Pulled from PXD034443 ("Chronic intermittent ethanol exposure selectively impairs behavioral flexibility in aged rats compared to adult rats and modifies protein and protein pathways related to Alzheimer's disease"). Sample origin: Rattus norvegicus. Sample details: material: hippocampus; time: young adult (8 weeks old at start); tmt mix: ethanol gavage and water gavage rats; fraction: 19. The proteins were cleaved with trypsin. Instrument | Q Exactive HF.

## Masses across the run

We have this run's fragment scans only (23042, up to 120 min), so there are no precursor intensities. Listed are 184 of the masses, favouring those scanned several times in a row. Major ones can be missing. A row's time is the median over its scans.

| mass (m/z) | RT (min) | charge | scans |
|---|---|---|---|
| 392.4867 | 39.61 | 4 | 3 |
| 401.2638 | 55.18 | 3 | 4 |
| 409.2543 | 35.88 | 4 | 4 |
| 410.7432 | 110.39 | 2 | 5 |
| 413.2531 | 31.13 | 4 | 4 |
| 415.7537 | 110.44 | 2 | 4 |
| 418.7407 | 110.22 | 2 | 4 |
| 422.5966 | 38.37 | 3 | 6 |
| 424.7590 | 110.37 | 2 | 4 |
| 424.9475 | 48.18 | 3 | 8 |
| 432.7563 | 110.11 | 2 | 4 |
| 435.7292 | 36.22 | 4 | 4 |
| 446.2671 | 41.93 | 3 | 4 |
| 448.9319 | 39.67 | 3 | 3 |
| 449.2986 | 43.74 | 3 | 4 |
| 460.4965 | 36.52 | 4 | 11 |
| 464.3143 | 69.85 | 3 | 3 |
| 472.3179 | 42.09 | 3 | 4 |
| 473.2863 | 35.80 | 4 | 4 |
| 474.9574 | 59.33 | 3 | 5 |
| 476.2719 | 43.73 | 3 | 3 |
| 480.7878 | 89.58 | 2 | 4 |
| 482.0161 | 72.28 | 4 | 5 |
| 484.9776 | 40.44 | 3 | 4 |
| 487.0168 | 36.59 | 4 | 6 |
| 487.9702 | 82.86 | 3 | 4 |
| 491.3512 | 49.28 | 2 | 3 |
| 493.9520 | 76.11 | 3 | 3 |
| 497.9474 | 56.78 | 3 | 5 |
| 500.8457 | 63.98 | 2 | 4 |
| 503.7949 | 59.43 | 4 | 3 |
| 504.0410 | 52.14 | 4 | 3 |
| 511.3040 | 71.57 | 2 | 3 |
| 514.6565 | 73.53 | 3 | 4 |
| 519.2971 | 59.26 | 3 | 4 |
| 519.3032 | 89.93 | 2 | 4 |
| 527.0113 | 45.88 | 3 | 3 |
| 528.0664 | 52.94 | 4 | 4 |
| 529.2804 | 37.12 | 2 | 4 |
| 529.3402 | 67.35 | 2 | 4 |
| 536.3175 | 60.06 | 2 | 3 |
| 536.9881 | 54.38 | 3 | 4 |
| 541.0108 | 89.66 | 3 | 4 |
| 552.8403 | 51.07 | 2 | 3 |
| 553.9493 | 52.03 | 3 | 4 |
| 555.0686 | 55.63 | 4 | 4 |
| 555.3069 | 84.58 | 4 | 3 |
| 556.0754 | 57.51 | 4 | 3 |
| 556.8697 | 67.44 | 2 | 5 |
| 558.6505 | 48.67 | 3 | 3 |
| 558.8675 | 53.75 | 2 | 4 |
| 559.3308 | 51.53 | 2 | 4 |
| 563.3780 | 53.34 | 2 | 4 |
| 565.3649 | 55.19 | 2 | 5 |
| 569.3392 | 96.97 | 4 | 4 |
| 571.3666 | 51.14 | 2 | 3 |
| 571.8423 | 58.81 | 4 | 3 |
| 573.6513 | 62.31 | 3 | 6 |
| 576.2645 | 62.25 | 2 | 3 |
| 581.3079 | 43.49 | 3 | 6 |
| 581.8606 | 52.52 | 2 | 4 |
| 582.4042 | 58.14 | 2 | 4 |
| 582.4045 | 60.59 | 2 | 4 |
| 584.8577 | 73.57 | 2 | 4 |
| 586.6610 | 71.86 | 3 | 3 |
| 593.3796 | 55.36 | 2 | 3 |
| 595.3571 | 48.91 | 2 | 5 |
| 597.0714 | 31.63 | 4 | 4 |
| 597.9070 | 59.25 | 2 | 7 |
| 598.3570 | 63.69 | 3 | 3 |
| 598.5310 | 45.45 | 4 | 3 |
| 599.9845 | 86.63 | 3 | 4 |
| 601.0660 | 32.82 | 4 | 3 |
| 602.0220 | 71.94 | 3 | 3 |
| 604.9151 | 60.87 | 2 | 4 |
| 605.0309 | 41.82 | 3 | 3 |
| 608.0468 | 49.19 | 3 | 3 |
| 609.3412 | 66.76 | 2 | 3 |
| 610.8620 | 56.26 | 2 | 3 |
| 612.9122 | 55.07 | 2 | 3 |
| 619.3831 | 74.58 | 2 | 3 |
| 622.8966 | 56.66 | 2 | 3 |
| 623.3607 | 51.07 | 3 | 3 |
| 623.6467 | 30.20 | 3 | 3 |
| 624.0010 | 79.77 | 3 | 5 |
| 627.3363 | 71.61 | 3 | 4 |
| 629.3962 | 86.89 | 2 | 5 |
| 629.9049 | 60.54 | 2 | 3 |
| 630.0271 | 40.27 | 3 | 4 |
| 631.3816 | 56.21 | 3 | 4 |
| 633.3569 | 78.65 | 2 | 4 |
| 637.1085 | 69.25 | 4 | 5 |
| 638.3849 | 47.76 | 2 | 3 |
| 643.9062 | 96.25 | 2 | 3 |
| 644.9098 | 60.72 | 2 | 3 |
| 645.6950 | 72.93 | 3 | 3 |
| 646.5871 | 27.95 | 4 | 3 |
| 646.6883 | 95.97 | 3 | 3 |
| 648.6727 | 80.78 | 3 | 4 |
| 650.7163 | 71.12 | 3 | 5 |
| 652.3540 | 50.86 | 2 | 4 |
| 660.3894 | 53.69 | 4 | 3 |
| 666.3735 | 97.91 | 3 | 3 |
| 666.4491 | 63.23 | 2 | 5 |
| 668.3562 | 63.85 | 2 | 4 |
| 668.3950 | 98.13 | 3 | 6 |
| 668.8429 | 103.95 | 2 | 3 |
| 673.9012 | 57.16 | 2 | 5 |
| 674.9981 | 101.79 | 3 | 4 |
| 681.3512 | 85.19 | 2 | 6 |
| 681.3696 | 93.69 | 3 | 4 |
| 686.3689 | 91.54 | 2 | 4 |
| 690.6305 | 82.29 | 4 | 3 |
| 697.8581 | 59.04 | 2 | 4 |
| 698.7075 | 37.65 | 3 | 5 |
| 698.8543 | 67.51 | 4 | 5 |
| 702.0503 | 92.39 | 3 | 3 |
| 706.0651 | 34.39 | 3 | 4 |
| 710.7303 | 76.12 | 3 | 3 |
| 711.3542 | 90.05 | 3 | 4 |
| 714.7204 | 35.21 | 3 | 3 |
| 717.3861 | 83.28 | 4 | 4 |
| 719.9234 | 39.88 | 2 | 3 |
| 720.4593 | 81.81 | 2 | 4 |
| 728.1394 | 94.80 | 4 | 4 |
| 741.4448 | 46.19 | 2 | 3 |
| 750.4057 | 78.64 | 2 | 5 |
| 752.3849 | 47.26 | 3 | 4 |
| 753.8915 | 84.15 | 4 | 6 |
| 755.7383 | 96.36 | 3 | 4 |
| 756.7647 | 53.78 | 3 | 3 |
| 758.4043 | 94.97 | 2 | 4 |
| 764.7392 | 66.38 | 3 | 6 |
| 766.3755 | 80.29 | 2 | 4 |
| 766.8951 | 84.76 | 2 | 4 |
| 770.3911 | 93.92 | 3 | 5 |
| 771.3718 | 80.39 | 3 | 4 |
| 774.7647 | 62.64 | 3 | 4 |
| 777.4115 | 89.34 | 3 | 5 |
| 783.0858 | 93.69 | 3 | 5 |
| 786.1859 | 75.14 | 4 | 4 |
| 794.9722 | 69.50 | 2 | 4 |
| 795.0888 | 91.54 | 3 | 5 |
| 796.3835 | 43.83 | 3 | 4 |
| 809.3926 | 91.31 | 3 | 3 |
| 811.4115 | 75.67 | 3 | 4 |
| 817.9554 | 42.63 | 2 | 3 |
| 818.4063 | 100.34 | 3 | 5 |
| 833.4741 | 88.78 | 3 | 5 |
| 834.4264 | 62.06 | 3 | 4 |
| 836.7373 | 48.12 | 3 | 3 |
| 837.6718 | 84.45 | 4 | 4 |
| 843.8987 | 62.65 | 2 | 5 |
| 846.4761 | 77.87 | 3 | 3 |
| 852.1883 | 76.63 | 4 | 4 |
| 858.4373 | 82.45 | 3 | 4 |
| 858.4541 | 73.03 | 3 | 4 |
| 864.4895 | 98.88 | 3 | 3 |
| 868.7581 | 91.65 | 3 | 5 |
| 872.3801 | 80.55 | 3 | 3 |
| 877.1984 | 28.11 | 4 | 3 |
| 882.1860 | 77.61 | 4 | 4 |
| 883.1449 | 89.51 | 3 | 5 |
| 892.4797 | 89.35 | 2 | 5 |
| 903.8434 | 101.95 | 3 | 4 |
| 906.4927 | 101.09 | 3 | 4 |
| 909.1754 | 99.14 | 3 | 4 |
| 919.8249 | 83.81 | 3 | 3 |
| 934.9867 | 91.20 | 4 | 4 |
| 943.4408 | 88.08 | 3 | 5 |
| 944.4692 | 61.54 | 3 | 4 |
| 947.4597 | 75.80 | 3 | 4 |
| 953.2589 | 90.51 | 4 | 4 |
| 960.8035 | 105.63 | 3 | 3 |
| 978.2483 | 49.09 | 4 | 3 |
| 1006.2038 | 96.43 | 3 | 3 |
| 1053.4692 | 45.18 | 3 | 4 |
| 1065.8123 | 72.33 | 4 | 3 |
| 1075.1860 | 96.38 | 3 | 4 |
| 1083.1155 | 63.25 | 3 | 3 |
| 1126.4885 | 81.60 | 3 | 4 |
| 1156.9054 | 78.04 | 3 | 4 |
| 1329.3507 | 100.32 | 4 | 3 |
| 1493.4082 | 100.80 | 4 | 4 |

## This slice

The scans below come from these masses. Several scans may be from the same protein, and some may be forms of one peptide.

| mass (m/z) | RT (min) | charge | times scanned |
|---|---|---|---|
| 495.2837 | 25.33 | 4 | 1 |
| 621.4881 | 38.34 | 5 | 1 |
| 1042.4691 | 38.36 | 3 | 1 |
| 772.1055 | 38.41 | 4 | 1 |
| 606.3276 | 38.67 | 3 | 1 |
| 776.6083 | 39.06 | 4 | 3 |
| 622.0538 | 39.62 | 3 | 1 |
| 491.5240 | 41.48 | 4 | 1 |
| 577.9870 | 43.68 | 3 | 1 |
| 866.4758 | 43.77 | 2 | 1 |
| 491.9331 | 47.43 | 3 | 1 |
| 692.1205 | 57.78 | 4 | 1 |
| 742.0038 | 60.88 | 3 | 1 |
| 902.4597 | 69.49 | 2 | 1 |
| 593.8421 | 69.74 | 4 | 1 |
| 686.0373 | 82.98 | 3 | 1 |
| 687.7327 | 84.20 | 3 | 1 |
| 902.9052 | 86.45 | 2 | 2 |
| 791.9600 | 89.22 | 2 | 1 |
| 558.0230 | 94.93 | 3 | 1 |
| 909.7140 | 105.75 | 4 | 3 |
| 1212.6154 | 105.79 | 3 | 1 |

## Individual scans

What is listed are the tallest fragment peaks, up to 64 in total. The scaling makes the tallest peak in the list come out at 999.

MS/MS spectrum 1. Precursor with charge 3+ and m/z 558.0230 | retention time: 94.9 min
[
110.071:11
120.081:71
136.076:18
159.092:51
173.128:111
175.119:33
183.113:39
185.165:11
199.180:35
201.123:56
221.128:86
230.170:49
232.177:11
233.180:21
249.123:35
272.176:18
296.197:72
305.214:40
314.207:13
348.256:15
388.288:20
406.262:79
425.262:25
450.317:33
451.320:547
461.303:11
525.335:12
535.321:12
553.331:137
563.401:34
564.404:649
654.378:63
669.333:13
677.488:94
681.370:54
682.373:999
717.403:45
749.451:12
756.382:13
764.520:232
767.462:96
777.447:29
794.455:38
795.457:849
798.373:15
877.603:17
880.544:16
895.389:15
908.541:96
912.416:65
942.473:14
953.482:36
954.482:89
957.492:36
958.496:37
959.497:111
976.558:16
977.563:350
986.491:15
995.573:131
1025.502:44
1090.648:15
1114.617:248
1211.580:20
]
Shortlist:
1. [TMTpro]-TFELISIIK[TMTpro], probability 99%
From: Receptor-type tyrosine-protein phosphatase zeta (Ptprz1, Q62656)
Annotated peaks: Imm-F = 120.081, internal IS-28 = 173.128, internal IS-18 = 183.113, internal IS = 201.123, internal LIS-18 = 296.197, tag ion = 305.214, internal LIS = 314.207, b1 = 406.262, y1 = 451.320, a2 = 525.335, b2-18 = 535.321, b2 = 553.331, y2 = 564.404, a3 = 654.378, y3 = 677.488, b3 = 682.373, y4 = 764.520, a4 = 767.462, b4-18 = 777.447, b4 = 795.457, y5 = 877.603, a5 = 880.544, b5 = 908.541, b6-18 = 977.563, b6 = 995.573, b7-18 = 1090.648

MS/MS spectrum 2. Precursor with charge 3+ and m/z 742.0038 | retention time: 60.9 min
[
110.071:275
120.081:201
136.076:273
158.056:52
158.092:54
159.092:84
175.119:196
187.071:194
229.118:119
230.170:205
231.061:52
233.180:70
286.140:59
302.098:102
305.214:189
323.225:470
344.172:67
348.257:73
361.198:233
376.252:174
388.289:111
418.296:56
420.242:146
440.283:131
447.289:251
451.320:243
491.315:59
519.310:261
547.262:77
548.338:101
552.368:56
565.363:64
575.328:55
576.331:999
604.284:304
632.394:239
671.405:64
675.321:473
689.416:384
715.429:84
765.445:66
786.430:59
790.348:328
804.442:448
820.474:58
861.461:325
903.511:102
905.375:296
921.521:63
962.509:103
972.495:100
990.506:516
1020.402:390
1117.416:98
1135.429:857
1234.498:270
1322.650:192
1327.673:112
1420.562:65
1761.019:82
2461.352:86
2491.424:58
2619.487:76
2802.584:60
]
Shortlist:
1. [TMTpro]-AAEIN[Deamidated]GEVDDDDAGGEWR, probability 99%
From: Unconventional myosin-XVIIIa (Myo18a, D3ZFD0)
Annotated peaks: y1-17 = 158.092, Imm-W = 159.092, y1 = 175.119, internal GE = 187.071, internal IN[Deamidated] = 229.118, internal DD = 231.061, internal IN[Deamidated]G = 286.140, internal N[Deamidated]GE = 302.098, tag ion = 305.214, y2-17 = 344.172, a1 = 348.257, y2 = 361.198, b1 = 376.252, b2 = 447.289, y4 = 547.262, a3 = 548.338, b3 = 576.331, y5 = 604.284, b4-18 = 671.405, y6 = 675.321, b4 = 689.416, b5-18 = 786.430, y7 = 790.348, b5 = 804.442, b6 = 861.461, y8 = 905.375, a7 = 962.509, b7-18 = 972.495, b7 = 990.506, y9 = 1020.402, y10-18 = 1117.416, y10 = 1135.429, y11 = 1234.498, y13 = 1420.562

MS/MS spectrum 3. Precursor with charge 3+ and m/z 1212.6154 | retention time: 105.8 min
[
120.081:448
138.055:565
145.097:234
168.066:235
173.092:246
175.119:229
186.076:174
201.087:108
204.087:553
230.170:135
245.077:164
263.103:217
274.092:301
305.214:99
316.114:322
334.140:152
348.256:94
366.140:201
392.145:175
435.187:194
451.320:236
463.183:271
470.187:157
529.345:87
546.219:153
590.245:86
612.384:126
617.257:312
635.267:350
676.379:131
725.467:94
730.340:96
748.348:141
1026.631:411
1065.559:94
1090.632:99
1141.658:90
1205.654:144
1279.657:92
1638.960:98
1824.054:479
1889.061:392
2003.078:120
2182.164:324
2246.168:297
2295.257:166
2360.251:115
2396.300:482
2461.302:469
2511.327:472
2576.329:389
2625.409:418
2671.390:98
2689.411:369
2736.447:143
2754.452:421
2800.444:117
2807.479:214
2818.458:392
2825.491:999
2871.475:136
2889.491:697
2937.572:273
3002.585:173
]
Shortlist:
1. TAFDEAIAELDTLNEDSYK[TMTpro]DSTLIM[Oxidation]QLLR, probability 90%
From: 14-3-3 protein theta (Ywhaq, P68255)
Annotated peaks: Imm-F = 120.081, a2 = 145.097, b2 = 173.092, y1 = 175.119, tag ion = 305.214, internal DEA = 316.114, internal AFD = 334.140, internal FDE = 392.145, b4 = 435.187, internal AFDE = 463.183, y4 = 529.345, b5-18 = 546.219, y5-64 = 612.384, b6-18 = 617.257, b6 = 635.267, y5 = 676.379, y6-64 = 725.467, b7-18 = 730.340, b7 = 748.348, y9-64 = 1026.631, y9 = 1090.632, y10-64 = 1141.658, y10 = 1205.654, y19-17^2 = 1279.657, y13-64 = 1824.054, y14 = 2003.078, y16-64 = 2182.164, y16 = 2246.168, y17-64 = 2295.257, y18-64 = 2396.300, y19-64 = 2511.327, y20-17 = 2671.390, y21-17 = 2800.444, y22-17 = 2871.475, y23-64 = 2937.572

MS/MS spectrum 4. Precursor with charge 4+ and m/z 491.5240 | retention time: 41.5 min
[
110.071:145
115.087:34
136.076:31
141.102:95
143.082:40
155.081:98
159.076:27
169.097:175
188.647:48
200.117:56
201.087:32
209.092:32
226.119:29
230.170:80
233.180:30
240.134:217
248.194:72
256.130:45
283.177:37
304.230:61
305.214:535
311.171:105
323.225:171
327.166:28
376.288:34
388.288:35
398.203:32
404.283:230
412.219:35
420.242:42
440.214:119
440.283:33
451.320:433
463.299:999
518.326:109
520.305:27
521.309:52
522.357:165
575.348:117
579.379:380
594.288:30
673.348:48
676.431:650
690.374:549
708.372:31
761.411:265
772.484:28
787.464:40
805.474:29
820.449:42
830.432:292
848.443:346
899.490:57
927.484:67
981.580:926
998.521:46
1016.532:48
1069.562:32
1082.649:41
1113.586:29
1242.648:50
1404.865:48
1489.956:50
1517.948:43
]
Shortlist:
1. [TMTpro]-VNGDASPAAAEPGAK[TMTpro], probability 99%
From: Myristoylated alanine-rich C-kinase substrate (Marcks, P30009)
Annotated peaks: internal AA-28 = 115.087, internal PA-28 = 141.102, internal AA = 143.082, internal PG = 155.081, internal AS = 159.076, internal PA = 169.097, internal AE = 201.087, internal PGA = 226.119, internal PAA = 240.134, internal ASP = 256.130, tag ion = 305.214, internal PAAA = 311.171, internal ASPA = 327.166, a1 = 376.288, b1 = 404.283, internal PAAAE = 440.214, y1 = 451.320, b2 = 518.326, y2 = 522.357, b3 = 575.348, y3 = 579.379, b4-17 = 673.348, y4 = 676.431, b4 = 690.374, b5 = 761.411, y5-18 = 787.464, y5 = 805.474, a6 = 820.449, b6-18 = 830.432, b6 = 848.443, b7-18 = 927.484, b8-18 = 998.521, b8 = 1016.532, b9-18 = 1069.562

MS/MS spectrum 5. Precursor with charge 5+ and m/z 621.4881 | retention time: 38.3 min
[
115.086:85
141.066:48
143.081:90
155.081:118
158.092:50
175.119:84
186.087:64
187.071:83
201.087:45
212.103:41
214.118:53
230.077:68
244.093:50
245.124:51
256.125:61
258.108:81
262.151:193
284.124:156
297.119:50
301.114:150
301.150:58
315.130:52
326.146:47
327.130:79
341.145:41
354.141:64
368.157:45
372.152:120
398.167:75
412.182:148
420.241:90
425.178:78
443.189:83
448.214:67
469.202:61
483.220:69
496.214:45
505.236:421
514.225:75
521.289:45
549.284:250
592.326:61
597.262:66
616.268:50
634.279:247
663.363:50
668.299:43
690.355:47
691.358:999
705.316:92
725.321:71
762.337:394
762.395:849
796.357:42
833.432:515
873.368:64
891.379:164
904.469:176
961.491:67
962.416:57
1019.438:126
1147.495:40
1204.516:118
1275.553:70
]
Shortlist:
1. [TMTpro]-DEAAAAAGGDAAAAPGEQAGGAGAEGAEGGESR, probability 99%
From: Myristoylated alanine-rich C-kinase substrate (Marcks, P30009)
Annotated peaks: internal AA-28 = 115.086, internal AA = 143.081, internal PG = 155.081, y1-17 = 158.092, y1 = 175.119, internal AGG = 186.087, internal DA = 187.071, internal EA = 201.087, internal AAA = 214.118, internal GGD = 230.077, internal GDA = 244.093, y2-17 = 245.124, internal EQ = 258.108, y2 = 262.151, internal PGE = 284.124, internal GEQ-18 = 297.119, internal AGGD = 301.114, internal GEQ = 315.130, internal PGEQ = 412.182, b1 = 420.241, y4 = 448.214, internal PGEQA = 483.220, y5 = 505.236, a2 = 521.289, b2 = 549.284, a3 = 592.326, y6-18 = 616.268, y6 = 634.279, a4 = 663.363, b4 = 691.358, y7 = 705.316, y8 = 762.337, b5 = 762.395, b6 = 833.432, y9-18 = 873.368, y9 = 891.379, b7 = 904.469, b8 = 961.491, y10 = 962.416, y11 = 1019.438, y13 = 1147.495, y14 = 1204.516, y15 = 1275.553

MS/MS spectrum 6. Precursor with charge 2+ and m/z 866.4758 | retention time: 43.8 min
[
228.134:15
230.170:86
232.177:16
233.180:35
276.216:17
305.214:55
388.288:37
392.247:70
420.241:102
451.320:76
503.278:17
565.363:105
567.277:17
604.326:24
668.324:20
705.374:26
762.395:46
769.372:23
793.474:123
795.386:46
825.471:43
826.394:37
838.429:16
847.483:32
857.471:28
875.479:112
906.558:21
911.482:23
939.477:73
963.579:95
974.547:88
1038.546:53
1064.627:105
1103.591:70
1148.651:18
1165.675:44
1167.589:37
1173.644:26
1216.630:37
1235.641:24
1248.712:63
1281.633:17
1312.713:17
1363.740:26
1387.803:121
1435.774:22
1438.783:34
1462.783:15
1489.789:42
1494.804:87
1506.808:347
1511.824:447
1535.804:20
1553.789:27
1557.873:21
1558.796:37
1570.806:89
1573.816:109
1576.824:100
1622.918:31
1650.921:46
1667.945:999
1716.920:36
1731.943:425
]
Shortlist:
1. [TMTpro]-DM[Oxidation]TTGIVENK[TMTpro], probability 99%
From: Guanine nucleotide-binding protein G(z) subunit alpha (Gnaz, P19627)
Annotated peaks: tag ion = 305.214, a1 = 392.247, b1 = 420.241, y1 = 451.320, b2-64 = 503.278, y2 = 565.363, b2 = 567.277, b3-64 = 604.326, b3 = 668.324, b4-64 = 705.374, b5-64 = 762.395, b4 = 769.372, y4 = 793.474, b5 = 826.394, parent-18^2 = 857.471, b6-64 = 875.479, y5 = 906.558, a6 = 911.482, b6 = 939.477, y6 = 963.579, b7-64 = 974.547, b7 = 1038.546, y7 = 1064.627, b8-64 = 1103.591, y8-17 = 1148.651, y8 = 1165.675, b8 = 1167.589, y9-64 = 1248.712, b9 = 1281.633, y9 = 1312.713, parent = 1731.943

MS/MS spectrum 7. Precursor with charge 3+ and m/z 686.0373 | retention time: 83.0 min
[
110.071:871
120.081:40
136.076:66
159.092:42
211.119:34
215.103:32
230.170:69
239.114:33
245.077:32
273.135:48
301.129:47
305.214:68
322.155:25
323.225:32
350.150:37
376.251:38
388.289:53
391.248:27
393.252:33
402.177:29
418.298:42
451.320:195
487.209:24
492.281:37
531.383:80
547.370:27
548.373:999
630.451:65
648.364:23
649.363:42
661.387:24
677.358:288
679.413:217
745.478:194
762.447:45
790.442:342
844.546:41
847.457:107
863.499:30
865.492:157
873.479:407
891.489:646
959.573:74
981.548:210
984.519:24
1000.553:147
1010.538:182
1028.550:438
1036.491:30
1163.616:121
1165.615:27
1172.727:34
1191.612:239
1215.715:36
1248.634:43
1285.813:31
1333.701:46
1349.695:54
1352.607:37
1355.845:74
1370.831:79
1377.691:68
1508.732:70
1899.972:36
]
Shortlist:
1. [TMTpro]-ADWLTHYWMPK[TMTpro], probability 99%
From: Asparagine synthetase [glutamine-hydrolyzing] (Asns, P49088)
Annotated peaks: Imm-H = 110.071, Imm-Y = 136.076, Imm-W = 159.092, internal TH-28 = 211.119, internal TH = 239.114, internal HY-28 = 273.135, internal HY = 301.129, tag ion = 305.214, internal YW-28 = 322.155, internal YW = 350.150, b1 = 376.251, internal THY = 402.177, y1 = 451.320, internal HYW = 487.209, y2 = 548.373, a3 = 649.363, b3 = 677.358, y3 = 679.413, a4 = 762.447, b4 = 790.442, a5 = 863.499, y4 = 865.492, b5-18 = 873.479, b5 = 891.489, a6 = 1000.553, b6-18 = 1010.538, b6 = 1028.550, a7 = 1163.616, y6 = 1165.615, b7 = 1191.612, a8 = 1349.695, b8 = 1377.691, b9 = 1508.732

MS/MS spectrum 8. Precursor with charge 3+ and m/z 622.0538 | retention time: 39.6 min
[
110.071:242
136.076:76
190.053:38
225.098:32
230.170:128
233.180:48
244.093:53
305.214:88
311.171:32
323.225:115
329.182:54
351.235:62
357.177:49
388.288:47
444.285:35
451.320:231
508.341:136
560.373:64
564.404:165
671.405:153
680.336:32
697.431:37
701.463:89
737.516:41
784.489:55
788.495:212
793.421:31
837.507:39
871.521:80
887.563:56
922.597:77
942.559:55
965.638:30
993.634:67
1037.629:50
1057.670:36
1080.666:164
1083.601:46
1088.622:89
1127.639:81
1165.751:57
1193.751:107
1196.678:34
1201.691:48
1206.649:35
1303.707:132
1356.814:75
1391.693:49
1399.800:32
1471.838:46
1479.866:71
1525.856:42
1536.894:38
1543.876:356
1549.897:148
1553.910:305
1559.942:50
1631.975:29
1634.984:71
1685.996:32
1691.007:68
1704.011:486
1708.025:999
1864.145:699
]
Shortlist:
1. [TMTpro]-K[TMTpro]GQASLYGK[TMTpro], probability 99%
From: SWI/SNF related, matrix associated, actin dependent regulator of chromatin, subfamily c, member 1 (Predicted), isoform CRA_a (Smarcc1, A6I3D4)
Annotated peaks: Imm-Y = 136.076, tag ion = 305.214, y1 = 451.320, y2 = 508.341, y3 = 671.405, b1 = 737.516, y4 = 784.489, y5 = 871.521, b3 = 922.597, y6 = 942.559, a4 = 965.638, b4 = 993.634, b5 = 1080.666, y8 = 1127.639, a6 = 1165.751, b6 = 1193.751, b7 = 1356.814, parent = 1864.145

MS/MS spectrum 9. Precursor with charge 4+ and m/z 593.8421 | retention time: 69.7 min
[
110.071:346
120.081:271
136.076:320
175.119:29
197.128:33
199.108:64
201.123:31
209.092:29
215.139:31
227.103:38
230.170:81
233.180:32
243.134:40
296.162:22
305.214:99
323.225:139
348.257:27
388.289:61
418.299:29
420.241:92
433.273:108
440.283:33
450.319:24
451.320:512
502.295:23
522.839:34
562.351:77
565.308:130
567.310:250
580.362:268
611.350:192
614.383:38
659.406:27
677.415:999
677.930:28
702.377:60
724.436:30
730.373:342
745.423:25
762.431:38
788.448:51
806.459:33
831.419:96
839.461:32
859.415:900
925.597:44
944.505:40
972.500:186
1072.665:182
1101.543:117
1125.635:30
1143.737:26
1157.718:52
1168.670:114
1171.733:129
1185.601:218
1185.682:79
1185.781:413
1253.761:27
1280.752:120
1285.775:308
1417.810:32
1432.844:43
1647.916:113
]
Shortlist:
1. [TMTpro]-K[TMTpro]TSFVNFTDIC[Carbamidomethyl]K[TMTpro], probability 99%
From: Eukaryotic translation initiation factor 2 subunit 2 (Eif2s2, A6KI11)
Annotated peaks: Imm-F = 120.081, tag ion = 305.214, y1 = 451.320, y2 = 611.350, y3 = 724.436, y4 = 839.461, b3 = 925.597, b4 = 1072.665, a5 = 1143.737, b5 = 1171.733, b6 = 1285.775, b7 = 1432.844

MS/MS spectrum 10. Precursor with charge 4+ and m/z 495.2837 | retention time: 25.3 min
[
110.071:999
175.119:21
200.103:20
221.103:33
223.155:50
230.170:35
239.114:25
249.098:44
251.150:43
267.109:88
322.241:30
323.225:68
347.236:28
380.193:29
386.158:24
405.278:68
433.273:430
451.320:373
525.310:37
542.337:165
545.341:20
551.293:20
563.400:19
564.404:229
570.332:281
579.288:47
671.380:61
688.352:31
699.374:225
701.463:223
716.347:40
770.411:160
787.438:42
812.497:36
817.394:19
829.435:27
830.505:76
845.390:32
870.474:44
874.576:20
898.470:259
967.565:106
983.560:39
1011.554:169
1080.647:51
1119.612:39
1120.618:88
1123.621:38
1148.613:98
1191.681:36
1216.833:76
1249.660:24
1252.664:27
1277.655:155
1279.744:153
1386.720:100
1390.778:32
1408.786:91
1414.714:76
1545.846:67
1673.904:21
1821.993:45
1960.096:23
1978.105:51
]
Shortlist:
1. [TMTpro]-QHEAQLHEHIK[TMTpro], probability 99%
From: Histone deacetylase 4 (Hdac4, Q99P99)
Annotated peaks: Imm-H = 110.071, internal AQ = 200.103, internal LH-28 = 223.155, internal HE-28 = 239.114, internal HE-18 = 249.098, internal LH = 251.150, internal HE = 267.109, internal LHE = 380.193, a1 = 405.278, b1 = 433.273, y1 = 451.320, a2 = 542.337, y2 = 564.404, b2 = 570.332, a3 = 671.380, b3 = 699.374, y3 = 701.463, b4 = 770.411, y4-18 = 812.497, y4 = 830.505, a5 = 870.474, b5 = 898.470, y5 = 967.565, a6 = 983.560, b6 = 1011.554, y6 = 1080.647, a7 = 1120.618, b7 = 1148.613, y7-17 = 1191.681, a8 = 1249.660, b8 = 1277.655, y8 = 1279.744, a9 = 1386.720, y9-18 = 1390.778, y9 = 1408.786, b9 = 1414.714, y10 = 1545.846, parent = 1978.105

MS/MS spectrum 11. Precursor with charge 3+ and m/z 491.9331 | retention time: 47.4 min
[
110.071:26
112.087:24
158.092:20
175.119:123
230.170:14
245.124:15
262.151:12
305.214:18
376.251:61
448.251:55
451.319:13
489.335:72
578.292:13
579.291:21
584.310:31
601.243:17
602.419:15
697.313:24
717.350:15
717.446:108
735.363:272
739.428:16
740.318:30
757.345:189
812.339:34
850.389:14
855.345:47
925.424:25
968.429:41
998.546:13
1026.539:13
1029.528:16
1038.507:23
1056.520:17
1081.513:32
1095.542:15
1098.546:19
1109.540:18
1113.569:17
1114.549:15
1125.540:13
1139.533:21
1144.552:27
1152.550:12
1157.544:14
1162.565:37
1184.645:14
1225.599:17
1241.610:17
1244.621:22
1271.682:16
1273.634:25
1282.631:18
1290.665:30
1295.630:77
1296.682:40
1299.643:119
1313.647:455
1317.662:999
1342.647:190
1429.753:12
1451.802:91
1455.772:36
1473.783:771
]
Shortlist:
1. [TMTpro]-AIIDGTESVSR with a sodium ion in place of a proton (+21.982 Da); the site is not settled, probability 90%
From: Receptor-type tyrosine-protein phosphatase zeta (Ptprz1, Q62656)
Annotated peaks: Imm-R-17 = 112.087, y1-17 = 158.092, y1 = 175.119, y2-17 = 245.124, y2 = 262.151, tag ion = 305.214, b1 = 376.251, y4 = 448.251, b2 = 489.335, b3 = 602.419, y7-18 = 717.350, y7 = 735.363, b4 = 739.428, y8-17 = 855.345, y9-17 = 968.429, a7 = 998.546, b7 = 1026.539, y10-17 = 1081.513, y10 = 1098.546, b8 = 1113.569, parent = 1473.783

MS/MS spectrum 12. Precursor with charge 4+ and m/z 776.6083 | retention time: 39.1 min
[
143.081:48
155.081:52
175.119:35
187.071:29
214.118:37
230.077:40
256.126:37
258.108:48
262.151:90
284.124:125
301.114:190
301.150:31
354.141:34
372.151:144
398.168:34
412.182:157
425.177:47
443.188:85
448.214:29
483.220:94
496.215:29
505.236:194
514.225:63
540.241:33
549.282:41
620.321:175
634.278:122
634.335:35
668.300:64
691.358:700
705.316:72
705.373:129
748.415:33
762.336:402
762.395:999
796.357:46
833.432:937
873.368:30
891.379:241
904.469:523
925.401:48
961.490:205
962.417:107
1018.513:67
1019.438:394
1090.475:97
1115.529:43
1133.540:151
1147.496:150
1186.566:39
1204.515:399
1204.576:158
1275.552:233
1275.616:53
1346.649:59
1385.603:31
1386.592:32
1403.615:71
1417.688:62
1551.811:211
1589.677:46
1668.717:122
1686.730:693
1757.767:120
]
The same neutral mass as scan 5, in a different charge state. Shared peaks include that scan's y7, y8, y9, y10, y11, y13, y14 and y15.
Shortlist:
1. [TMTpro]-DEAAAAAGGDAAAAPGEQAGGAGAEGAEGGESR, probability 99%
From: Myristoylated alanine-rich C-kinase substrate (Marcks, P30009)
Annotated peaks: internal AA = 143.081, internal PG = 155.081, y1 = 175.119, internal DA = 187.071, internal AAA = 214.118, internal GGD = 230.077, internal EQ = 258.108, y2 = 262.151, internal PGE = 284.124, internal AGGD = 301.114, internal PGEQ = 412.182, y4 = 448.214, internal PGEQA = 483.220, y5 = 505.236, internal PGEQAG = 540.241, b2 = 549.282, b3 = 620.321, y6 = 634.278, b4 = 691.358, y7 = 705.316, y8 = 762.336, b5 = 762.395, b6 = 833.432, y9-18 = 873.368, y9 = 891.379, b7 = 904.469, b8 = 961.490, y10 = 962.417, b9 = 1018.513, y11 = 1019.438, y12 = 1090.475, b10-18 = 1115.529, b10 = 1133.540, y13 = 1147.496, b11-18 = 1186.566, y14 = 1204.515, b11 = 1204.576, y15 = 1275.552, b12 = 1275.616, b13 = 1346.649, y16-18 = 1385.603, y16-17 = 1386.592, y16 = 1403.615, b14 = 1417.688, y18 = 1589.677, y19-18 = 1668.717, y19 = 1686.730, y20 = 1757.767

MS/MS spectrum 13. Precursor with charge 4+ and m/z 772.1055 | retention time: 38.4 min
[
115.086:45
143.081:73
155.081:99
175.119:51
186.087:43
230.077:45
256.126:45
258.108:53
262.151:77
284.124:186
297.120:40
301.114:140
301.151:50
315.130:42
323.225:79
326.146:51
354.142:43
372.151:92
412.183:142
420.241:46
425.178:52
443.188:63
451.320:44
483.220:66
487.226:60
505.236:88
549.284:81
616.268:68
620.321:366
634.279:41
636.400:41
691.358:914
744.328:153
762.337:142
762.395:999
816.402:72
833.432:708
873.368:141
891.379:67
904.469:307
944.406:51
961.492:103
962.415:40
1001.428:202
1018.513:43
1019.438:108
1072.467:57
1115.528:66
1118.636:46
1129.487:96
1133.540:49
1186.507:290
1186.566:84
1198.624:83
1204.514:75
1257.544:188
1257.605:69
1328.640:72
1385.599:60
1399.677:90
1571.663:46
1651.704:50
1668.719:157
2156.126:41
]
Shortlist: no peptide assigned

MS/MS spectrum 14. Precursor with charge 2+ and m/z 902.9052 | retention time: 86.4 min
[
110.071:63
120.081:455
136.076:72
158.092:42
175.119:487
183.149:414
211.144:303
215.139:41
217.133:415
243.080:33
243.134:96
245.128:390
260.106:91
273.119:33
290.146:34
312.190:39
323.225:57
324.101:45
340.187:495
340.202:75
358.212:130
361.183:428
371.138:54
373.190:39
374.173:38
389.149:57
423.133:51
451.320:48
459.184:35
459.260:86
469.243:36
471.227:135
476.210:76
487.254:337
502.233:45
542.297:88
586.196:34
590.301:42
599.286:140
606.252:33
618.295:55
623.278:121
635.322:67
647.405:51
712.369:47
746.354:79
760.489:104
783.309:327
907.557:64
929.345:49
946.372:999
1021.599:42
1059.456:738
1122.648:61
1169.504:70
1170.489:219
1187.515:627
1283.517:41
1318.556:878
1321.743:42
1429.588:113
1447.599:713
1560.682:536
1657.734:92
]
Shortlist:
1. FPLEMQIYC[Carbamidomethyl]FDADR, probability 99%
From: Receptor-type tyrosine-protein phosphatase zeta (Ptprz1, Q62656)
Annotated peaks: Imm-F = 120.081, Imm-Y = 136.076, y1-17 = 158.092, y1 = 175.119, internal PL-28 = 183.149, internal PL = 211.144, internal LE-28 = 215.139, a2 = 217.133, internal LE = 243.134, b2 = 245.128, internal MQ = 260.106, y2-17 = 273.119, y2 = 290.146, internal YC[Carbamidomethyl] = 324.101, internal PLE = 340.187, b3-18 = 340.202, b3 = 358.212, y3 = 361.183, internal EMQ-18 = 371.138, internal MQI = 373.190, internal LEM = 374.173, internal EMQ = 389.149, internal C[Carbamidomethyl]FD = 423.133, y4-17 = 459.184, a4 = 459.260, b4-18 = 469.243, internal PLEM = 471.227, y4 = 476.210, b4 = 487.254, internal LEMQ = 502.233, internal YC[Carbamidomethyl]FD = 586.196, a5 = 590.301, internal PLEMQ = 599.286, y5-17 = 606.252, b5 = 618.295, y5 = 623.278, internal PLEMQI = 712.369, b6 = 746.354, y6 = 783.309, y7-17 = 929.345, y7 = 946.372, y8 = 1059.456, y9-18 = 1169.504, y9-17 = 1170.489, y9 = 1187.515, y10 = 1318.556, y11-18 = 1429.588, y11 = 1447.599, y12 = 1560.682, y13 = 1657.734

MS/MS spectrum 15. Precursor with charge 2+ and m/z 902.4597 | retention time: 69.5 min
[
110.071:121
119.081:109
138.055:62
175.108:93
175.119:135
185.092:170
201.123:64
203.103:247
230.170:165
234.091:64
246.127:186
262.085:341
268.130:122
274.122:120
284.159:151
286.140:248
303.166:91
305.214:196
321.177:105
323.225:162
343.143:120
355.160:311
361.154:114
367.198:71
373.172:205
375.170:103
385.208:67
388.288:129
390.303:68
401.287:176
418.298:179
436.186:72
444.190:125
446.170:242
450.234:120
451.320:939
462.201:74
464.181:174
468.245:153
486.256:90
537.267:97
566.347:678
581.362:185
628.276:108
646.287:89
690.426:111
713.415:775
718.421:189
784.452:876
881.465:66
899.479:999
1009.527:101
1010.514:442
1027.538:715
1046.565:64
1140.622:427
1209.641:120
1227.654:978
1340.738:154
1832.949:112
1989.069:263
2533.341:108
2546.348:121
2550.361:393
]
Shortlist:
1. TTTC[Carbamidomethyl]ISLQDAFDK[TMTpro], probability 99%
From: WD repeat-containing protein 7 (Wdr7, Q9ERH3)
Annotated peaks: a2 = 175.108, b2-18 = 185.092, internal IS = 201.123, b2 = 203.103, internal TC[Carbamidomethyl]-28 = 234.091, internal C[Carbamidomethyl]I-28 = 246.127, internal TC[Carbamidomethyl] = 262.085, internal C[Carbamidomethyl]I = 274.122, b3-18 = 286.140, tag ion = 305.214, internal C[Carbamidomethyl]IS-18 = 343.143, internal C[Carbamidomethyl]IS = 361.154, internal TC[Carbamidomethyl]I = 375.170, a4 = 436.186, b4-18 = 446.170, y1 = 451.320, internal TC[Carbamidomethyl]IS = 462.201, b4 = 464.181, y2 = 566.347, b6-18 = 646.287, y3 = 713.415, y4 = 784.452, y5-18 = 881.465, y5 = 899.479, y6-18 = 1009.527, y6-17 = 1010.514, y6 = 1027.538, y7 = 1140.622, y8-18 = 1209.641, y8 = 1227.654, y9 = 1340.738

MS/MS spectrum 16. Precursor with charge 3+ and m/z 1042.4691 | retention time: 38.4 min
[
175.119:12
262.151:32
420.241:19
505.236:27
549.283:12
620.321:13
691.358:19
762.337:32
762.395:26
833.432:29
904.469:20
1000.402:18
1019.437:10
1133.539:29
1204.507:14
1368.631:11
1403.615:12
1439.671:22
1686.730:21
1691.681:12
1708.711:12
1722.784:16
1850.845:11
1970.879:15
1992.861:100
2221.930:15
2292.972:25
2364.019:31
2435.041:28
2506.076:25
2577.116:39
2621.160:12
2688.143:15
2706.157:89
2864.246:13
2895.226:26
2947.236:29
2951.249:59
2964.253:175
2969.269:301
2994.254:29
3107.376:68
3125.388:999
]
Shortlist: unidentified

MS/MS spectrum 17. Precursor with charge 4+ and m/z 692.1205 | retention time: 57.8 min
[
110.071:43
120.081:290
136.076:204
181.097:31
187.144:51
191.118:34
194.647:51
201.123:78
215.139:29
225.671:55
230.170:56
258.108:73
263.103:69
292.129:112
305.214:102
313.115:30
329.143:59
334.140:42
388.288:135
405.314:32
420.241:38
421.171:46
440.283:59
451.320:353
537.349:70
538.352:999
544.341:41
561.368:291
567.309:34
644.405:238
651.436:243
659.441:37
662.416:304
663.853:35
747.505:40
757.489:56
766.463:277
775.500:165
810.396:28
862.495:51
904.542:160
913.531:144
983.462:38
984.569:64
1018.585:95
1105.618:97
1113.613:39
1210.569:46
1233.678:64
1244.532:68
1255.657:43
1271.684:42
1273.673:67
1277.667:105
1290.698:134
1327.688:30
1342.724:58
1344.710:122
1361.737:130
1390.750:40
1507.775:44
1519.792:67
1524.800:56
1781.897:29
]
Shortlist:
1. K[TMTpro]QTIENSQGAYQEAFDISK[TMTpro], probability 95%
From: 14-3-3 protein theta (Ywhaq, P68255)
Annotated peaks: Imm-F = 120.081, Imm-Y = 136.076, internal TI-28 = 187.144, internal IS = 201.123, internal TI = 215.139, internal QE = 258.108, internal FD = 263.103, internal YQ = 292.129, tag ion = 305.214, internal QEA = 329.143, internal AFD = 334.140, a1 = 405.314, internal YQE = 421.171, y1 = 451.320, y2 = 538.352, b2-17 = 544.341, b2 = 561.368, b3-18 = 644.405, y3 = 651.436, b3 = 662.416, a4 = 747.505, b4-18 = 757.489, y4 = 766.463, b4 = 775.500, b5 = 904.542, y5 = 913.531, y6 = 984.569, b6 = 1018.585, b7 = 1105.618, y7 = 1113.613, b8 = 1233.678, b9-17 = 1273.673, b9 = 1290.698, b10-17 = 1344.710, b10 = 1361.737, b11-17 = 1507.775, b11 = 1524.800, b13 = 1781.897

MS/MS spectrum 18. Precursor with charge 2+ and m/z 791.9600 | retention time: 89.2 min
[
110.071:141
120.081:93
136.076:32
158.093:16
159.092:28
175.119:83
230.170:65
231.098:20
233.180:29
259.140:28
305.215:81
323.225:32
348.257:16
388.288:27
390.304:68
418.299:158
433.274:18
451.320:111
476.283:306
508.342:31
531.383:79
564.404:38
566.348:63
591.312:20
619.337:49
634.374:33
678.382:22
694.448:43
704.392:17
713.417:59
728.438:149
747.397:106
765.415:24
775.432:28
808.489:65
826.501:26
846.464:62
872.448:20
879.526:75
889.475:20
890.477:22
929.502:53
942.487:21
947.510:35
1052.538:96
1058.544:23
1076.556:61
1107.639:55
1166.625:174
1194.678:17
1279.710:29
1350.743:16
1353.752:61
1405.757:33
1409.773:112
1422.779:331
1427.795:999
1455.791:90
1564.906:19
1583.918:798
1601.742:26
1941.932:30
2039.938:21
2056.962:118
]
Shortlist:
1. [TMTpro]-IIYNAIDSLTR, probability 99%
From: Guanine nucleotide-binding protein G(z) subunit alpha (Gnaz, P19627)
Annotated peaks: Imm-Y = 136.076, y1-17 = 158.093, y1 = 175.119, y2-17 = 259.140, tag ion = 305.215, a1 = 390.304, b1 = 418.299, y4 = 476.283, b2 = 531.383, y5 = 591.312, b3 = 694.448, y6 = 704.392, y7 = 775.432, b4 = 808.489, y8-17 = 872.448, b5 = 879.526, y8 = 889.475, y8 13C = 890.477, y9 = 1052.538, b7 = 1107.639, b8 = 1194.678

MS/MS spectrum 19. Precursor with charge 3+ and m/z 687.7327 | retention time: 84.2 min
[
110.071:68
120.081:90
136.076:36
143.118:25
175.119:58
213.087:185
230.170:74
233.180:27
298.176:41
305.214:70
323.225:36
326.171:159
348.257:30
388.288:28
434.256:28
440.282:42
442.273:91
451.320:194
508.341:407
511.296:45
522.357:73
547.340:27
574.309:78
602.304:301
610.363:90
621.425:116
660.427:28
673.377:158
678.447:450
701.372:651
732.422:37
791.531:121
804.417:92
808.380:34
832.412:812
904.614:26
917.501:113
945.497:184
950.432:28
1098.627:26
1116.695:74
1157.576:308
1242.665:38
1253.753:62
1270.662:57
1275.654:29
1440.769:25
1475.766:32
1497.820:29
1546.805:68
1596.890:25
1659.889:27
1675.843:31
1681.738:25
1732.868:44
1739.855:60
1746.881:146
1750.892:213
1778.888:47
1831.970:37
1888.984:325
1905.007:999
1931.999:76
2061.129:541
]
Shortlist:
1. [TMTpro]-HC[Carbamidomethyl]VMLPDLLGLGK[TMTpro], probability 99%
From: WD repeat-containing protein 7 (Wdr7, Q9ERH3)
Annotated peaks: Imm-H = 110.071, internal PD = 213.087, tag ion = 305.214, internal LPD = 326.171, b1 = 442.273, y1 = 451.320, y2 = 508.341, a2 = 574.309, b2 = 602.304, y3 = 621.425, a3 = 673.377, y4 = 678.447, b3 = 701.372, y5 = 791.531, a4 = 804.417, b4 = 832.412, y6 = 904.614, a5 = 917.501, b5 = 945.497, y8 = 1116.695, b7 = 1157.576, a8 = 1242.665, b8 = 1270.662, b10 = 1440.769

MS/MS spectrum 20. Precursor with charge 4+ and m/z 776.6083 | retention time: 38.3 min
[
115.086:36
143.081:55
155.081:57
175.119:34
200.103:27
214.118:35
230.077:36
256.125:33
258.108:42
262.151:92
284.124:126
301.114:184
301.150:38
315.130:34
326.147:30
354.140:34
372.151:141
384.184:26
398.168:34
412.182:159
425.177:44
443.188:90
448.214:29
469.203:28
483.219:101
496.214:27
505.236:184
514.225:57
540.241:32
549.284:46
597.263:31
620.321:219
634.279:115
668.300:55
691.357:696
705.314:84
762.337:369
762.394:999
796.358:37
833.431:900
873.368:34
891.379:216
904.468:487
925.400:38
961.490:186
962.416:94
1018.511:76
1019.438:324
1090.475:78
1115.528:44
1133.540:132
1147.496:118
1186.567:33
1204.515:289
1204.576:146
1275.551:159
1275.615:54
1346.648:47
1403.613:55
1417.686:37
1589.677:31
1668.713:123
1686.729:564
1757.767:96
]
Same precursor as scan 12. Recurring here: that scan's y12, y13, y14, y15, y16, y18, y19 and y20.
Shortlist:
1. [TMTpro]-DEAAAAAGGDAAAAPGEQAGGAGAEGAEGGESR, probability 99%
From: Myristoylated alanine-rich C-kinase substrate (Marcks, P30009)
Annotated peaks: internal AA-28 = 115.086, internal AA = 143.081, internal PG = 155.081, y1 = 175.119, internal QA = 200.103, internal AAA = 214.118, internal GGD = 230.077, internal EQ = 258.108, y2 = 262.151, internal PGE = 284.124, internal AGGD = 301.114, internal GEQ = 315.130, internal PGEQ = 412.182, y4 = 448.214, internal PGEQA = 483.219, y5 = 505.236, internal PGEQAG = 540.241, b2 = 549.284, b3 = 620.321, y6 = 634.279, b4 = 691.357, y7 = 705.314, y8 = 762.337, b5 = 762.394, b6 = 833.431, y9-18 = 873.368, y9 = 891.379, b7 = 904.468, b8 = 961.490, y10 = 962.416, b9 = 1018.511, y11 = 1019.438, y12 = 1090.475, b10-18 = 1115.528, b10 = 1133.540, y13 = 1147.496, b11-18 = 1186.567, y14 = 1204.515, b11 = 1204.576, y15 = 1275.551, b12 = 1275.615, b13 = 1346.648, y16 = 1403.613, b14 = 1417.686, y18 = 1589.677, y19-18 = 1668.713, y19 = 1686.729, y20 = 1757.767

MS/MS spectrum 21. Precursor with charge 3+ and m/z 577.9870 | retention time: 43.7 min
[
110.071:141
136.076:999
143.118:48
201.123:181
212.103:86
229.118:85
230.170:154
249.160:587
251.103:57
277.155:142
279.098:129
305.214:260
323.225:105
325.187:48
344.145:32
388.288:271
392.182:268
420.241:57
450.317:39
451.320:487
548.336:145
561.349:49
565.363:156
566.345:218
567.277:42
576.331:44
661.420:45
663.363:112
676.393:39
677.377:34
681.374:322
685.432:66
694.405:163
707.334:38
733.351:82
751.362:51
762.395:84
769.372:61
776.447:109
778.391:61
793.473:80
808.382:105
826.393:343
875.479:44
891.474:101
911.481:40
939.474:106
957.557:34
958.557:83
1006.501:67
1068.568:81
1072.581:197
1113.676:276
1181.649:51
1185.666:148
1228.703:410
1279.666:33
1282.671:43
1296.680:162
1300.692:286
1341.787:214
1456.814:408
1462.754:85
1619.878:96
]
Same neutral mass as scan 6, in a different charge state and at about the same time. Shared peaks include that scan's b1, b2, b4, b5, b6, y1, y2 and y4.
Shortlist:
1. [TMTpro]-DM[Oxidation]TTGIVENK[TMTpro], probability 99%
From: Guanine nucleotide-binding protein G(z) subunit alpha (Gnaz, P19627)
Annotated peaks: tag ion = 305.214, b1 = 420.241, y1 = 451.320, y2-17 = 548.336, y2 = 565.363, b2 = 567.277, y3-18 = 676.393, y3-17 = 677.377, y3 = 694.405, b4-18 = 751.362, b5-64 = 762.395, b4 = 769.372, y4-17 = 776.447, y4 = 793.473, b5-18 = 808.382, b5 = 826.393, b6-64 = 875.479, a6 = 911.481, b6 = 939.474

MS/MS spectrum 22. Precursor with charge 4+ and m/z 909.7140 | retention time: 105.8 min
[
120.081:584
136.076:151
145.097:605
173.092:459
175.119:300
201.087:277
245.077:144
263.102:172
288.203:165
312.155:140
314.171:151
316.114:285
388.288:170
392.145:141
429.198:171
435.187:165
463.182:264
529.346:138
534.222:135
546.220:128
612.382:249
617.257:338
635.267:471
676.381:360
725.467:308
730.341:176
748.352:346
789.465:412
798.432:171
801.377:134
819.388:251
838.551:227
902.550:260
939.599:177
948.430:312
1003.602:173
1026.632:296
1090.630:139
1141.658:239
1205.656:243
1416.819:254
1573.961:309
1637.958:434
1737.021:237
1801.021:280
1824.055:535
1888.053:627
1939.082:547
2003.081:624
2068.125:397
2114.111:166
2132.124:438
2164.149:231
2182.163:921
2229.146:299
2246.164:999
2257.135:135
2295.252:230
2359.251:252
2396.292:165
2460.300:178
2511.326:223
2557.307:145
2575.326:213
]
The same neutral mass as scan 3, in a different charge state and at about the same time. Recurring here: scan 3's b7, y1, y4, y5, y9, y10, y14 and y16.
Shortlist:
1. TAFDEAIAELDTLNEDSYK[TMTpro]DSTLIM[Oxidation]QLLR, probability 99%
From: 14-3-3 protein theta (Ywhaq, P68255)
Annotated peaks: Imm-F = 120.081, Imm-Y = 136.076, a2 = 145.097, b2 = 173.092, y1 = 175.119, internal EA = 201.087, internal DE = 245.077, internal FD = 263.102, y2 = 288.203, internal EAI = 314.171, internal DEA = 316.114, internal FDE = 392.145, internal DEAI = 429.198, b4 = 435.187, internal AFDE = 463.182, y4 = 529.346, b5-18 = 546.220, y5-64 = 612.382, b6-18 = 617.257, b6 = 635.267, y5 = 676.381, y6-64 = 725.467, b7-18 = 730.341, b7 = 748.352, y6 = 789.465, internal DSYK[TMTpro] = 798.432, b8-18 = 801.377, b8 = 819.388, y7-64 = 838.551, y7 = 902.550, y8-64 = 939.599, b9 = 948.430, y8 = 1003.602, y9-64 = 1026.632, y9 = 1090.630, y10-64 = 1141.658, y10 = 1205.656, y11-64 = 1573.961, y11 = 1637.958, y12-64 = 1737.021, y12 = 1801.021, y13-64 = 1824.055, y13 = 1888.053, y14-64 = 1939.082, y14 = 2003.081, y15-64 = 2068.125, y15-18 = 2114.111, y15 = 2132.124, y16-64 = 2182.163, y16-17 = 2229.146, y16 = 2246.164, y17-64 = 2295.252, y17 = 2359.251, y18-64 = 2396.292, y18 = 2460.300, y19-64 = 2511.326, y19-18 = 2557.307, y19 = 2575.326

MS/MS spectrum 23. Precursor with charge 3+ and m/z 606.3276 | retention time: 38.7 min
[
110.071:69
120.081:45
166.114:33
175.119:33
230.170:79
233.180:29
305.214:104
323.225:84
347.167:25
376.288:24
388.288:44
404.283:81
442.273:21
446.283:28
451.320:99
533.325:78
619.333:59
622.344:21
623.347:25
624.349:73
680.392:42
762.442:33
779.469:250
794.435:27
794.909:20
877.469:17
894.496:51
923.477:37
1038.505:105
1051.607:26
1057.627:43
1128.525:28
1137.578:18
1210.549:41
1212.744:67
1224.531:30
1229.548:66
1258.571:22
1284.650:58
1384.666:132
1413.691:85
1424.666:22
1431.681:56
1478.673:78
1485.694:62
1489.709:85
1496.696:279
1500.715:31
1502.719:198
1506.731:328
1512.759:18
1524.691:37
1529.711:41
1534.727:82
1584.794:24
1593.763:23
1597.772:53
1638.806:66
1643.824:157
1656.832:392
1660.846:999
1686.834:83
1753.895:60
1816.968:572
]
Shortlist:
1. [TMTpro]-VEFNEDGDRK[TMTpro], probability 99%
From: Glutamate receptor ionotropic, NMDA 1 (Grin1, P35439)
Annotated peaks: Imm-F = 120.081, tag ion = 305.214, a1 = 376.288, b1 = 404.283, y1 = 451.320, b2 = 533.325, b3 = 680.392, y4-17 = 762.442, y4 = 779.469, b4 = 794.435, y5-17 = 877.469, y5 = 894.496, b5 = 923.477, b6 = 1038.505, y7 = 1137.578, b8 = 1210.549, y8 = 1284.650, y9 = 1413.691, parent = 1816.968

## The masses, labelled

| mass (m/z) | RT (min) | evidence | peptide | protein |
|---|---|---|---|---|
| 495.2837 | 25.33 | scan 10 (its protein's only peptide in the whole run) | [TMTpro]-QHEAQLHEHIK[TMTpro] | Hdac4 (rests on one peptide) |
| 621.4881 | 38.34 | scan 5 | [TMTpro]-DEAAAAAGGDAAAAPGEQAGGAGAEGAEGGESR | Marcks |
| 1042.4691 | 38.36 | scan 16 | unassigned | - |
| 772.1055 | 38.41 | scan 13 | unassigned | - |
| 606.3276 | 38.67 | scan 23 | [TMTpro]-VEFNEDGDRK[TMTpro] | Grin1 |
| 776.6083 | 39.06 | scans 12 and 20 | [TMTpro]-DEAAAAAGGDAAAAPGEQAGGAGAEGAEGGESR | Marcks |
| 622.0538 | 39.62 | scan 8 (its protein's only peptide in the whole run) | [TMTpro]-K[TMTpro]GQASLYGK[TMTpro] | Smarcc1 (rests on one peptide) |
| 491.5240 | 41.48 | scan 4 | [TMTpro]-VNGDASPAAAEPGAK[TMTpro] | Marcks |
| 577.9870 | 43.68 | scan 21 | [TMTpro]-DM[Oxidation]TTGIVENK[TMTpro] | Gnaz |
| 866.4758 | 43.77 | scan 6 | [TMTpro]-DM[Oxidation]TTGIVENK[TMTpro] | Gnaz |
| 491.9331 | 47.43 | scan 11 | [TMTpro]-AIIDGTESVSR, carrying a sodium ion in place of a proton (+21.982 Da) at an undetermined site | Ptprz1 |
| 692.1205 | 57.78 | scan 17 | K[TMTpro]QTIENSQGAYQEAFDISK[TMTpro] | Ywhaq |
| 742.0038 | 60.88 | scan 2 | [TMTpro]-AAEIN[Deamidated]GEVDDDDAGGEWR | Myo18a |
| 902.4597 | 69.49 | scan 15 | TTTC[Carbamidomethyl]ISLQDAFDK[TMTpro] | Wdr7 |
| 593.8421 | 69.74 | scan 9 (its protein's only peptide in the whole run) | [TMTpro]-K[TMTpro]TSFVNFTDIC[Carbamidomethyl]K[TMTpro] | Eif2s2 (rests on one peptide) |
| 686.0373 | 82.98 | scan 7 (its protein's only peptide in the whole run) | [TMTpro]-ADWLTHYWMPK[TMTpro] | Asns (rests on one peptide) |
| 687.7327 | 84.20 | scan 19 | [TMTpro]-HC[Carbamidomethyl]VMLPDLLGLGK[TMTpro] | Wdr7 |
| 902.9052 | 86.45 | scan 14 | FPLEMQIYC[Carbamidomethyl]FDADR | Ptprz1 |
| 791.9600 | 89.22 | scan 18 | [TMTpro]-IIYNAIDSLTR | Gnaz |
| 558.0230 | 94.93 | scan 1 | [TMTpro]-TFELISIIK[TMTpro] | Ptprz1 |
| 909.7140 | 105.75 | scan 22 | TAFDEAIAELDTLNEDSYK[TMTpro]DSTLIM[Oxidation]QLLR | Ywhaq |
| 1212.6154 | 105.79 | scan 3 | TAFDEAIAELDTLNEDSYK[TMTpro]DSTLIM[Oxidation]QLLR | Ywhaq |

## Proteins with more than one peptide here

- Scans 1, 11 and 14: 3 peptides of Receptor-type tyrosine-protein phosphatase zeta (Ptprz1, Q62656). These scans cover residues 149-162, 195-205 and 2202-2210 of its 2316 residues.
- Scans 3, 17 and 22: 2 peptides of 14-3-3 protein theta (Ywhaq, P68255). These scans cover residues 139-157 and 194-222 of its 245 residues.
- Scans 4, 5, 12 and 20: 2 peptides of Myristoylated alanine-rich C-kinase substrate (Marcks, P30009). These scans cover residues 41-55 and 187-219 of its 309 residues.
- Scans 6, 18 and 21: 2 peptides of Guanine nucleotide-binding protein G(z) subunit alpha (Gnaz, P19627). These scans cover residues 73-83 and 180-189 of its 355 residues.
- Scans 15 and 19: 2 peptides of WD repeat-containing protein 7 (Wdr7, Q9ERH3). These scans cover residues 373-385 and 989-1001 of its 1488 residues.